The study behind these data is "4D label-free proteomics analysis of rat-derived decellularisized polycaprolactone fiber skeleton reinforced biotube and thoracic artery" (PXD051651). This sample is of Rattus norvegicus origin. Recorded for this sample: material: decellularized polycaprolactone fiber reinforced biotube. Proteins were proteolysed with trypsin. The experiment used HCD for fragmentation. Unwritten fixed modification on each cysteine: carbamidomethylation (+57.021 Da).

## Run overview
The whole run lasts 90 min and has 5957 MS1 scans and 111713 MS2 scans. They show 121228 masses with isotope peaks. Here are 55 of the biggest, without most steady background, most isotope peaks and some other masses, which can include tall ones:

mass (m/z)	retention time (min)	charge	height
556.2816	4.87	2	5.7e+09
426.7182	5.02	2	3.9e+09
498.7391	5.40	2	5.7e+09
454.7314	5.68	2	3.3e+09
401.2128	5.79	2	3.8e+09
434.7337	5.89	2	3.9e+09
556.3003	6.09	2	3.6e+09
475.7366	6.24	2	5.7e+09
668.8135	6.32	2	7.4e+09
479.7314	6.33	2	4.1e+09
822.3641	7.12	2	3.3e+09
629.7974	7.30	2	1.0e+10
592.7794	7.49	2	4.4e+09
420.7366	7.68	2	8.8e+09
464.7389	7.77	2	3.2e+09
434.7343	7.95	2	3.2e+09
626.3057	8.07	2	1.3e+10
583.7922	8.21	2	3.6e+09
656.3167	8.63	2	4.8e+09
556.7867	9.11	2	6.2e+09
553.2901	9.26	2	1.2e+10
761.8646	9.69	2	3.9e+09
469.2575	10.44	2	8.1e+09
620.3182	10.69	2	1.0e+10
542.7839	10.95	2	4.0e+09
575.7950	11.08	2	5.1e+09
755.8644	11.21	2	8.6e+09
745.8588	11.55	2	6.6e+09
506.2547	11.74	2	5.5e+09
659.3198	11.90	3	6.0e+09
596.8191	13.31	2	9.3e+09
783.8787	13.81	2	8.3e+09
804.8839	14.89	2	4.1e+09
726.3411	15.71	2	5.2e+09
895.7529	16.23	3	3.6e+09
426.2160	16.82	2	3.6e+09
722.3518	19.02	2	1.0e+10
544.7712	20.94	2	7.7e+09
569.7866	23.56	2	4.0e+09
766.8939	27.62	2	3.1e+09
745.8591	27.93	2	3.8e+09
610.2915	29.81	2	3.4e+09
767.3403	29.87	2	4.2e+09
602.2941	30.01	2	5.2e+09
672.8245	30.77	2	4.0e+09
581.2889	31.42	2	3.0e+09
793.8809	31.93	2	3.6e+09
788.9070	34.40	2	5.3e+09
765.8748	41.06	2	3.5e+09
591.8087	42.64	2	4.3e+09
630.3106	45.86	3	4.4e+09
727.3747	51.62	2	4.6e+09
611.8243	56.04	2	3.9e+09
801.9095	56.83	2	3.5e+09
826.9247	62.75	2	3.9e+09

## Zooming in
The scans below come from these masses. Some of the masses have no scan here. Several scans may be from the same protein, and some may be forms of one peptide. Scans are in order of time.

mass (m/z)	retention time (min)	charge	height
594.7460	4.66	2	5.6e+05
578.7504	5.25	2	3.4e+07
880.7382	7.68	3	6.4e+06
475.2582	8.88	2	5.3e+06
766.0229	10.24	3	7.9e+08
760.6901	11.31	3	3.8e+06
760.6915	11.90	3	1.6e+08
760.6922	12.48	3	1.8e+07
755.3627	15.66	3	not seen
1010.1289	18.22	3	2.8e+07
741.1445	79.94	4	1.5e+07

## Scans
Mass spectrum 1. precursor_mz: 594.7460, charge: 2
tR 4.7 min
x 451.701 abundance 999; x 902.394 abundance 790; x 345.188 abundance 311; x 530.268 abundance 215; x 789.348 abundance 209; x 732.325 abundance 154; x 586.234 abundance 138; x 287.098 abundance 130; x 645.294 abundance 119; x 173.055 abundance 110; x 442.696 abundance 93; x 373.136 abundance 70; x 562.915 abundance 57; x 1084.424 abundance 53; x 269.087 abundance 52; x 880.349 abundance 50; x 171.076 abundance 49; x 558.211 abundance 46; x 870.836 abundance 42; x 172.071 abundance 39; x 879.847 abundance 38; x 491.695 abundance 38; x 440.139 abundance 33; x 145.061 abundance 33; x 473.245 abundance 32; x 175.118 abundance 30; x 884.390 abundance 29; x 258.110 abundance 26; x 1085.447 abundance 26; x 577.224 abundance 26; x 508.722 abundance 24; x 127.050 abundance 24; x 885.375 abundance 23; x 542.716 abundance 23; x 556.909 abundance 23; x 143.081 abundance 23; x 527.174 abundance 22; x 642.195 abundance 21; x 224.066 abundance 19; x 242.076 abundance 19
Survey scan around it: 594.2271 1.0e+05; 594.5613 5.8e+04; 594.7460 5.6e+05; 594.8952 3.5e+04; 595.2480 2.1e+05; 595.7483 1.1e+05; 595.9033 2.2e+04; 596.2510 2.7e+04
Best candidate: DGNP[+15.9949]GSDGQP[+15.9949]GR
Certainty: favoured
From: Collagen alpha-1(III) chain (Col3a1, P13941), if the peptide is right
Peak assignments: 143.081 internal-P[+15.9949]G-CO, 145.061 a2+, 171.076 internal-P[+15.9949]G, 172.071 internal-GN, 173.055 b2+, 175.118 y1+, 258.110 internal-P[+15.9949]GS, 269.087 b3-H2O+, 287.098 b3+, 345.188 y3+, 373.136 internal-P[+15.9949]GSD, 440.139 b5-NH3+, 442.696 y9-H2O++, 451.701 y9++, 473.245 y4+, 508.722 y10++, 527.174 b6-NH3+, 530.268 y5+, 558.211 internal-P[+15.9949]GSDGQ, 586.234 prec-NH3++, 642.195 b7-NH3+, 645.294 y6+, 732.325 y7+, 789.348 y8+, 884.390 y9-H2O+, 885.375 y9-NH3+, 902.394 y9+

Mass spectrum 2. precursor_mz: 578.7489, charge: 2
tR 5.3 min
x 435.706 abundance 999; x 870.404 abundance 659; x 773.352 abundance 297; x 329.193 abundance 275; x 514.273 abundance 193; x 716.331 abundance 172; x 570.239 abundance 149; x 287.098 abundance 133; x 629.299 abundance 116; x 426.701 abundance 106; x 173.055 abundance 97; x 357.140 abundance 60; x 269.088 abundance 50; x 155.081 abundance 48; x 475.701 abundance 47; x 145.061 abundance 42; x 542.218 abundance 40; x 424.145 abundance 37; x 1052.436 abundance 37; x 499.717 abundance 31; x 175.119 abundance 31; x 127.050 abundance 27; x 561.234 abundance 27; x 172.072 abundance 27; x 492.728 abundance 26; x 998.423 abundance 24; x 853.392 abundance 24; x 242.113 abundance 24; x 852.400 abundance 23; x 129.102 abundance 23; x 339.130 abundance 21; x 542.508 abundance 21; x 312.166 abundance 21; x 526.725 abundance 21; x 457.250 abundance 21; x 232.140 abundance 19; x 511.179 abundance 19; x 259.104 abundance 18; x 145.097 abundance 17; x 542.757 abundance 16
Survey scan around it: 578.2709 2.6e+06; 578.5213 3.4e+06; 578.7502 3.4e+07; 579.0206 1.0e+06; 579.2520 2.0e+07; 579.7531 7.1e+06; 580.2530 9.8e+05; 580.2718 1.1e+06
Best candidate: DGNPGSDGQPGR
Certainty: probable
From: Collagen alpha-1(III) chain (Col3a1, P13941)
Peak assignments: 145.061 a2+, 155.081 internal-PG, 172.072 internal-GN, 173.055 b2+, 175.119 y1+, 232.140 y2+, 242.113 internal-PGS, 259.104 a3+, 269.088 b3-H2O+, 287.098 b3+, 312.166 y3-NH3+, 329.193 y3+, 357.140 internal-PGSD, 424.145 b5-NH3+, 426.701 y9-H2O++, 435.706 y9++, 457.250 y4+, 492.728 y10++, 511.179 b6-NH3+, 514.273 y5+, 542.218 internal-PGSDGQ, 570.239 prec-NH3++, 629.299 y6+, 716.331 y7+, 773.352 y8+, 852.400 y9-H2O+, 870.404 y9+

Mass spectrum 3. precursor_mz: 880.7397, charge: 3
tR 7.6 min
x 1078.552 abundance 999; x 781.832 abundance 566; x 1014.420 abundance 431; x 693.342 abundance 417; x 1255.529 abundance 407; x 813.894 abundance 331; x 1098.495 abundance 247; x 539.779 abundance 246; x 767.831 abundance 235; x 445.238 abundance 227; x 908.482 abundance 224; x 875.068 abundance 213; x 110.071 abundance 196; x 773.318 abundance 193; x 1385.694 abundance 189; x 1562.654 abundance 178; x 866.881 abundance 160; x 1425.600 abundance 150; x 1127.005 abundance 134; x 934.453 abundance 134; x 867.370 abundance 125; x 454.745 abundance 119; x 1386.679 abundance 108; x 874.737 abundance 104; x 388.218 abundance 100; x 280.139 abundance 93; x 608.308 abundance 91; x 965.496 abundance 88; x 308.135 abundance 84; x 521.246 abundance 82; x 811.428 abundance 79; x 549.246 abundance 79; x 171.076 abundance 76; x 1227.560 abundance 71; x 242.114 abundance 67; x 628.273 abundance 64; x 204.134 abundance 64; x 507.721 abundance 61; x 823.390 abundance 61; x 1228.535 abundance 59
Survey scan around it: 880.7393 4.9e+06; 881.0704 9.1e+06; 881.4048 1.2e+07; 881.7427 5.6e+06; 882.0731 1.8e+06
Best candidate: GDRGENGSP[+15.9949]GAP[+15.9949]GAP[+15.9949]GHP[+15.9949]GPP[+15.9949]GPVGPSGK
Certainty: outside chance
From: Collagen alpha-1(III) chain (Col3a1, P13941), if the peptide is right
Peak assignments: 110.071 imm. H, 171.076 internal-P[+15.9949]G, 204.134 y2+, 242.114 internal-P[+15.9949]GA, 308.135 internal-P[+15.9949]GH, 388.218 y4+, 445.238 y5+, 454.745 y10++, 507.721 b11++, 539.779 y12++, 608.308 y13++, 628.273 b14++, 693.342 y15++, 773.318 b8+, 781.832 b17++, 811.428 y9+, 813.894 y18++, 823.390 y27+++, 874.737 prec-H2O+++, 875.068 prec-NH3+++, 908.482 y10+, 934.453 y21++, 965.496 y11+, 1014.420 b11+, 1078.552 y12+, 1098.495 b24++, 1127.005 b25++, 1255.529 b14+, 1385.694 y15+, 1425.600 b16+, 1562.654 b17+

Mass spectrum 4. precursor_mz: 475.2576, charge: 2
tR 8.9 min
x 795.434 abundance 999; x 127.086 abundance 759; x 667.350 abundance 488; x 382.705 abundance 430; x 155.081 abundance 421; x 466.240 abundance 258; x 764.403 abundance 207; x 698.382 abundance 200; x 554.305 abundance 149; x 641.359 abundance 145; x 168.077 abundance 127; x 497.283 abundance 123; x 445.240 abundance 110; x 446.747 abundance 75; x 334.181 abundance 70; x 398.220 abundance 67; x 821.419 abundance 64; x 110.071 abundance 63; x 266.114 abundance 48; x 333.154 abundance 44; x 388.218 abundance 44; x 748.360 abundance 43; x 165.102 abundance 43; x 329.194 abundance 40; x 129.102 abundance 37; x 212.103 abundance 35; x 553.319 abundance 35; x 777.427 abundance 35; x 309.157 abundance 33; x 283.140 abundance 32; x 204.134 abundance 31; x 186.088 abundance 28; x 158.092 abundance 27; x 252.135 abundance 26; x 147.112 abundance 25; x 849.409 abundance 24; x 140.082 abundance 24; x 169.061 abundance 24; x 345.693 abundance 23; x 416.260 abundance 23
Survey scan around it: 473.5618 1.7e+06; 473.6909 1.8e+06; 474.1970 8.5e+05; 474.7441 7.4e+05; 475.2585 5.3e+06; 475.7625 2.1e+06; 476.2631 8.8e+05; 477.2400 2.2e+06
Best candidate: GPPGPVGPSGK
Certainty: secure
From: Collagen alpha-1(III) chain (Col3a1, P13941) (or a close relative)
Peak assignments: 127.086 a2+, 129.102 y1-H2O+, 147.112 y1+, 155.081 b2+, 204.134 y2+, 252.135 b3+, 309.157 b4+, 388.218 y4+, 398.220 y9++, 445.240 y5+, 446.747 y10++, 641.359 y7+, 698.382 y8+, 777.427 y9-H2O+, 795.434 y9+

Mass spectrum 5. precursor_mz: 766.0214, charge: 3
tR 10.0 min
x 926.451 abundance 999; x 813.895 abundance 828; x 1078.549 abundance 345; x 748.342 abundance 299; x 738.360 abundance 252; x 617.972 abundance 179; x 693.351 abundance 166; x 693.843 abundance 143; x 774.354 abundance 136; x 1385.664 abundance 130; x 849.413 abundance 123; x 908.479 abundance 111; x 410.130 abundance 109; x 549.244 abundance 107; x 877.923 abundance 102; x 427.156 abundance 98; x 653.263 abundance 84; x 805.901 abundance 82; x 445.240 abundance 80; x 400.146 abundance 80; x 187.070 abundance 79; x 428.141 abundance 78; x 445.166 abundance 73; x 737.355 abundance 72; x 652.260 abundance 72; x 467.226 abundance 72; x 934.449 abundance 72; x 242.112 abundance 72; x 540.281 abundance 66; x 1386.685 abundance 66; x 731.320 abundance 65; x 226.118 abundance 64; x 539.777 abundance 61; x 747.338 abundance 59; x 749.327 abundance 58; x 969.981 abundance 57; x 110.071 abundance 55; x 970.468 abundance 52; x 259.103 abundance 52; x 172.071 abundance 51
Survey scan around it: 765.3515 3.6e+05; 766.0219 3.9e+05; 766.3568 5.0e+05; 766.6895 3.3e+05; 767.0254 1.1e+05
Best candidate: GENGSPGAP[+15.9949]GAP[+15.9949]GHP[+15.9949]GPP[+15.9949]GPVGPSGK
Certainty: outside chance
From: Collagen alpha-1(III) chain (Col3a1, P13941), if the peptide is right
Peak assignments: 110.071 imm. H, 172.071 internal-NG, 187.070 b2+, 226.118 internal-PGA, 242.112 internal-GSP, 259.103 internal-NGS, 427.156 b5-H2O+, 428.141 b5-NH3+, 445.166 b5+, 445.240 y5+, 467.226 internal-PGAP[+15.9949]GA, 539.777 y12++, 540.281 y12++ isotope, 549.244 internal-P[+15.9949]GAP[+15.9949]GH, 652.260 b8-H2O+, 813.895 y18++, 849.413 y19++, 877.923 y20++, 908.479 y10+, 926.451 y21++, 1078.549 y12+, 1385.664 y15+

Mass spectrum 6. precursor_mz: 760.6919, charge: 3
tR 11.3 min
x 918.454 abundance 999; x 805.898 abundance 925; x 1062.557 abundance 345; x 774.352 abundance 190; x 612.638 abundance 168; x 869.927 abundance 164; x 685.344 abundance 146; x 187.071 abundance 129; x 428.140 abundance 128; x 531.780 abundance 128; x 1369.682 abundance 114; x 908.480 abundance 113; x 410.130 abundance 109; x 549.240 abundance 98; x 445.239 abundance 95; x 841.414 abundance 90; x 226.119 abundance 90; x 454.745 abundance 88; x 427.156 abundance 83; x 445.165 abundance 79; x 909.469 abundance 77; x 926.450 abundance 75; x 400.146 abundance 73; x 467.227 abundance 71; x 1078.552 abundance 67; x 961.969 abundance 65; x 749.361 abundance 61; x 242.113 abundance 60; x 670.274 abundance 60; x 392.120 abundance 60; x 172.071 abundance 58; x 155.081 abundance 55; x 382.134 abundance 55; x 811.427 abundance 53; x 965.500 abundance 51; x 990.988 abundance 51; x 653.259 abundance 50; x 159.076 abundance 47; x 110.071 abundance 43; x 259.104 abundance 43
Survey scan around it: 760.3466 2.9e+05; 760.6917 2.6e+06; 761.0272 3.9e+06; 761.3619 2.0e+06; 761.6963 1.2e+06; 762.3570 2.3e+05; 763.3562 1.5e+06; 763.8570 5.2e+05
Best candidate: GENGSPGAP[+15.9949]GAP[+15.9949]GHPGPP[+15.9949]GPVGPSGK
Certainty: favoured
From: Collagen alpha-1(III) chain (Col3a1, P13941), if the peptide is right
Peak assignments: 110.071 imm. H, 155.081 internal-PG, 159.076 a2+, 172.071 internal-NG, 187.071 b2+, 226.119 internal-PGA, 242.113 internal-GSP, 259.104 internal-NGS, 427.156 b5-H2O+, 428.140 b5-NH3+, 445.165 b5+, 445.239 y5+, 454.745 y10++, 467.227 internal-PGAP[+15.9949]GA, 531.780 y12++, 549.240 internal-P[+15.9949]GAP[+15.9949]GH, 670.274 b8+, 685.344 y15++, 805.898 y18++, 811.427 y9+, 841.414 y19++, 869.927 y20++, 908.480 y10+, 918.454 y21++, 961.969 y22++, 965.500 y11+, 1062.557 y12+, 1369.682 y15+

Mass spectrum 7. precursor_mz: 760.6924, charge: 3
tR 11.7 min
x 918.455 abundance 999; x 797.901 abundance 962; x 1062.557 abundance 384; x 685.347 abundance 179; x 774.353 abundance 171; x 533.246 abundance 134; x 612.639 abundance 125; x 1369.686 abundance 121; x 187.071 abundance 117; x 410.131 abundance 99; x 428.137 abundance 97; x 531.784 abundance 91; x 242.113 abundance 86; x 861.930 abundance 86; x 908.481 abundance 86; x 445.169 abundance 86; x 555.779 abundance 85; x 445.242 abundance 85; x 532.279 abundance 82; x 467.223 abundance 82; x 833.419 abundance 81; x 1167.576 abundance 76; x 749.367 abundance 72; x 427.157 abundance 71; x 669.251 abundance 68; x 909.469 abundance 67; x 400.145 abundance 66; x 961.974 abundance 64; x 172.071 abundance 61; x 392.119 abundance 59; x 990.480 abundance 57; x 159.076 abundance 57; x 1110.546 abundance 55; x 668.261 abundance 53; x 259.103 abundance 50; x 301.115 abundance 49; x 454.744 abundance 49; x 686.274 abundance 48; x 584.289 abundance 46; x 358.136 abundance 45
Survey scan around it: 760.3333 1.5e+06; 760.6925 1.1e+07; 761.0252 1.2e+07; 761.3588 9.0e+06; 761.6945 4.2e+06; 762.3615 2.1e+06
Best candidate: GENGSP[+15.9949]GAPGAP[+15.9949]GHPGPP[+15.9949]GPVGPSGK
Certainty: outside chance
From: Collagen alpha-1(III) chain (Col3a1, P13941), if the peptide is right
Peak assignments: 159.076 a2+, 172.071 internal-NG, 187.071 b2+, 242.113 internal-P[+15.9949]GA, 259.103 internal-NGS, 301.115 b3+, 358.136 b4+, 427.157 b5-H2O+, 428.137 b5-NH3+, 445.169 b5+, 445.242 y5+, 454.744 y10++, 467.223 internal-P[+15.9949]GAPGA, 531.784 y12++, 533.246 internal-PGAP[+15.9949]GH, 668.261 b8-H2O+, 669.251 b8-NH3+, 685.347 y15++, 686.274 b8+, 749.367 y17++, 797.901 y18++, 833.419 y19++, 861.930 y20++, 908.481 y10+, 918.455 y21++, 961.974 y22++, 990.480 y23++, 1062.557 y12+, 1369.686 y15+

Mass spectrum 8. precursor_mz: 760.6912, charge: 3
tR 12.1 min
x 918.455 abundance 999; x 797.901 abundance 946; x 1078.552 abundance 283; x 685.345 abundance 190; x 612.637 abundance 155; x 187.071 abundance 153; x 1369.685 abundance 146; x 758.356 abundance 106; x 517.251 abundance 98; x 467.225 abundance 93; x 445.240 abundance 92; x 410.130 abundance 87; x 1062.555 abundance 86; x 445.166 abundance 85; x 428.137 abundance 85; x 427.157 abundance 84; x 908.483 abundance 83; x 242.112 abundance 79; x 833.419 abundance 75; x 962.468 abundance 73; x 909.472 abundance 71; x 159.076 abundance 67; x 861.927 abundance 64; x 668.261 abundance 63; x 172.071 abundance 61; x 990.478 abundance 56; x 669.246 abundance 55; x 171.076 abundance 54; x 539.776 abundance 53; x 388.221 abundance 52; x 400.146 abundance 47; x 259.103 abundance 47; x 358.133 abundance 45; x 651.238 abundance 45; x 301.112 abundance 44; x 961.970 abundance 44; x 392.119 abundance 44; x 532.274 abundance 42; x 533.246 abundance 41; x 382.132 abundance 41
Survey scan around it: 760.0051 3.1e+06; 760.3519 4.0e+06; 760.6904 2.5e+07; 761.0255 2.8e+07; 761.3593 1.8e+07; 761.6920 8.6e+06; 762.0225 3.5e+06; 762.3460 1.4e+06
Best candidate: GENGSP[+15.9949]GAPGAPGHP[+15.9949]GPP[+15.9949]GPVGPSGK
Certainty: outside chance
From: Collagen alpha-1(III) chain (Col3a1, P13941), if the peptide is right
Peak assignments: 159.076 a2+, 171.076 internal-P[+15.9949]G, 172.071 internal-NG, 187.071 b2+, 242.112 internal-P[+15.9949]GA, 259.103 internal-NGS, 301.112 b3+, 358.133 b4+, 388.221 y4+, 427.157 b5-H2O+, 428.137 b5-NH3+, 445.166 b5+, 445.240 y5+, 467.225 internal-P[+15.9949]GAPGA, 517.251 internal-PGAPGH, 539.776 y12++, 668.261 b8-H2O+, 669.246 b8-NH3+, 685.345 y15++, 797.901 y18++, 833.419 y19++, 861.927 y20++, 908.483 y10+, 918.455 y21++, 961.970 y22++, 962.468 y22++ isotope, 990.478 y23++, 1078.552 y12+, 1369.685 y15+

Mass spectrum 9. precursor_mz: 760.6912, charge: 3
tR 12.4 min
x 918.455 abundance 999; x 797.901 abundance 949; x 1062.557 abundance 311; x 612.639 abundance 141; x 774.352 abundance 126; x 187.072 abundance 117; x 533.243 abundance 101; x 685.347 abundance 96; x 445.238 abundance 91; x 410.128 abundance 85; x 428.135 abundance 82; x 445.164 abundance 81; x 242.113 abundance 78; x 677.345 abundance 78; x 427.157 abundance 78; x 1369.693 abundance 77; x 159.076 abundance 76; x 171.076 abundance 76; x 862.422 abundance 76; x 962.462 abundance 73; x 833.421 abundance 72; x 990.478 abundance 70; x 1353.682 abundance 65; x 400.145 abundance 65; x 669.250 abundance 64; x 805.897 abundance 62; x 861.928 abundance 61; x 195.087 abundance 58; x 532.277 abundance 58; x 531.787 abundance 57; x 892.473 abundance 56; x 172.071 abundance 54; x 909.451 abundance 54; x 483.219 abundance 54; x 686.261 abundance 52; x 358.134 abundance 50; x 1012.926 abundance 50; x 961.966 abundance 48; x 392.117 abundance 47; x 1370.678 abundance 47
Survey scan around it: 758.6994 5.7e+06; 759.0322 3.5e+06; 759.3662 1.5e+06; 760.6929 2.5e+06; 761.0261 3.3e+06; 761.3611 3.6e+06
Best candidate: GENGSP[+15.9949]GAP[+15.9949]GAPGHP[+15.9949]GPPGPVGPSGK
Certainty: outside chance
Close rivals: GENGSP[+15.9949]GAPGAP[+15.9949]GHP[+15.9949]GPPGPVGPSGK - outside chance
The fragments leave the site open.
From: Collagen alpha-1(III) chain (Col3a1, P13941), if the peptide is right
Peak assignments, taking the likeliest candidate: 159.076 a2+, 171.076 internal-P[+15.9949]G, 172.071 internal-NG, 187.072 b2+, 195.087 internal-GH, 242.113 internal-P[+15.9949]GA, 358.134 b4+, 427.157 b5-H2O+, 428.135 b5-NH3+, 445.164 b5+, 445.238 y5+, 483.219 internal-P[+15.9949]GAP[+15.9949]GA, 531.787 y12++, 533.243 internal-P[+15.9949]GAPGH, 669.250 b8-NH3+, 677.345 y15++, 686.261 b8+, 797.901 y18++, 833.421 y19++, 861.928 y20++, 862.422 y20++ isotope, 892.473 y10+, 909.451 y21-H2O++, 918.455 y21++, 961.966 y22++, 962.462 y22++ isotope, 990.478 y23++, 1062.557 y12+, 1353.682 y15+

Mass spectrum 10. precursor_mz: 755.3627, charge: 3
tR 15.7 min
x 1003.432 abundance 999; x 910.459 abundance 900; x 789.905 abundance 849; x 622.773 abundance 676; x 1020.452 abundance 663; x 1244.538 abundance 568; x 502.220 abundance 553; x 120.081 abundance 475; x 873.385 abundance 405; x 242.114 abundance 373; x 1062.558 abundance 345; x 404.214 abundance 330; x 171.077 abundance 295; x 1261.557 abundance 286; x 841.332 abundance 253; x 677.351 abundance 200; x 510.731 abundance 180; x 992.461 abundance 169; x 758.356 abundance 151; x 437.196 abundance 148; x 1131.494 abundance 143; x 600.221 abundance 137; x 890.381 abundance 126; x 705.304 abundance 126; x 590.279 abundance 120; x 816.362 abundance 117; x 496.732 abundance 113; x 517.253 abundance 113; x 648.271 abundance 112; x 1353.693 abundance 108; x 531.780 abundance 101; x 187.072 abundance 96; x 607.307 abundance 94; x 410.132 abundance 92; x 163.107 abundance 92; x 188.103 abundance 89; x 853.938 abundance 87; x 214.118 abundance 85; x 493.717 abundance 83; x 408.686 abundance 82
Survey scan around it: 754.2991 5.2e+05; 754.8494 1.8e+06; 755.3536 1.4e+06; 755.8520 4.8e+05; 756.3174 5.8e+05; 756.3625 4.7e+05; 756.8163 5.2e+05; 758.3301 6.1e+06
Best candidate: no reliable match

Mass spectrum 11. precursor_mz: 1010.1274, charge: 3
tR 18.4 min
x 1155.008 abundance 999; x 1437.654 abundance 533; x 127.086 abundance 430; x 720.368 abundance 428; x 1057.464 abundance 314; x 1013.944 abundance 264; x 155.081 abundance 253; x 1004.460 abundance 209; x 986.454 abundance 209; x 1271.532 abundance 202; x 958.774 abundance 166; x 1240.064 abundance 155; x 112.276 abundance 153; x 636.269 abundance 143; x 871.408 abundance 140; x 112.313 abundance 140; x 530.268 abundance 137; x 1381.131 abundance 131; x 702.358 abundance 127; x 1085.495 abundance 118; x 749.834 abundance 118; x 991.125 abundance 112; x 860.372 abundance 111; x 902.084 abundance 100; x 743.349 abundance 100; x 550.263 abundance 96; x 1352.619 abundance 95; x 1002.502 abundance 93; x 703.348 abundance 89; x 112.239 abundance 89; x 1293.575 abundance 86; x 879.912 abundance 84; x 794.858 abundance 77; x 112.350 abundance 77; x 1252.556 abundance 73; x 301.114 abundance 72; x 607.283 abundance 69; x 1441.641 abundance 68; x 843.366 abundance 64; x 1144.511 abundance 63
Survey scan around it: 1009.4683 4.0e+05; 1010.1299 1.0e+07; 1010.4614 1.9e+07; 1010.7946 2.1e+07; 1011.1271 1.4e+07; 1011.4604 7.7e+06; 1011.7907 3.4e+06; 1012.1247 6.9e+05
Best candidate: GPP[+15.9949]GPQGLPGQP[+15.9949]GTAGEP[+15.9949]GRDGNPGSDGQP[+15.9949]GR
Certainty: outside chance
From: Collagen alpha-1(III) chain (Col3a1, P13941), if the peptide is right
Peak assignments: 127.086 a2+, 155.081 b2+, 301.114 internal-DGQ, 530.268 y5+, 550.263 b6+, 607.283 b7+, 702.358 b8-H2O+, 720.368 b8+, 749.834 y15++, 958.774 y30+++, 986.454 b21++, 991.125 y31+++, 1002.502 b11+, 1004.460 prec-NH3+++, 1013.944 y21++, 1057.464 y11+, 1155.008 y24++, 1240.064 y26++, 1352.619 y28++, 1381.131 y29++, 1437.654 y30++

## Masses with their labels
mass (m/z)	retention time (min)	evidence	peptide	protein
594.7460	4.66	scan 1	DGNP[+15.9949]GSDGQP[+15.9949]GR (uncertain)	Col3a1, if the peptide is right
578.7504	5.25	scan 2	DGNPGSDGQPGR	Col3a1
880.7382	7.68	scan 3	GDRGENGSP[+15.9949]GAP[+15.9949]GAP[+15.9949]GHP[+15.9949]GPP[+15.9949]GPVGPSGK (only a guess)	Col3a1, if the peptide is right
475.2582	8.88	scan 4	GPPGPVGPSGK	Col3a1 (or a close relative)
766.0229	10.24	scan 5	GENGSPGAP[+15.9949]GAP[+15.9949]GHP[+15.9949]GPP[+15.9949]GPVGPSGK (only a guess)	Col3a1, if the peptide is right
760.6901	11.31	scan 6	GENGSPGAP[+15.9949]GAP[+15.9949]GHPGPP[+15.9949]GPVGPSGK (uncertain)	Col3a1, if the peptide is right
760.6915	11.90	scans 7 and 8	GENGSP[+15.9949]GAPGAP[+15.9949]GHPGPP[+15.9949]GPVGPSGK (only a guess)	Col3a1, if the peptide is right
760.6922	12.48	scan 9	GENGSP[+15.9949]GAP[+15.9949]GAPGHP[+15.9949]GPPGPVGPSGK (only a guess)	Col3a1, if the peptide is right
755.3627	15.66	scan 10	unassigned	-
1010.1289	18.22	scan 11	GPP[+15.9949]GPQGLPGQP[+15.9949]GTAGEP[+15.9949]GRDGNPGSDGQP[+15.9949]GR (only a guess)	Col3a1, if the peptide is right
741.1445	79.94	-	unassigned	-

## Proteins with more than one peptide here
- Scans 2 and 4: 2 peptides of Collagen alpha-1(III) chain (Col3a1, P13941). These scans cover residues 1012-1023 and 1049-1059 of its 1463 residues. 1 of the peptides could also come from a close relative. Scans 1, 3, 5, 6, 7, 8, 9 and 11 may belong here too.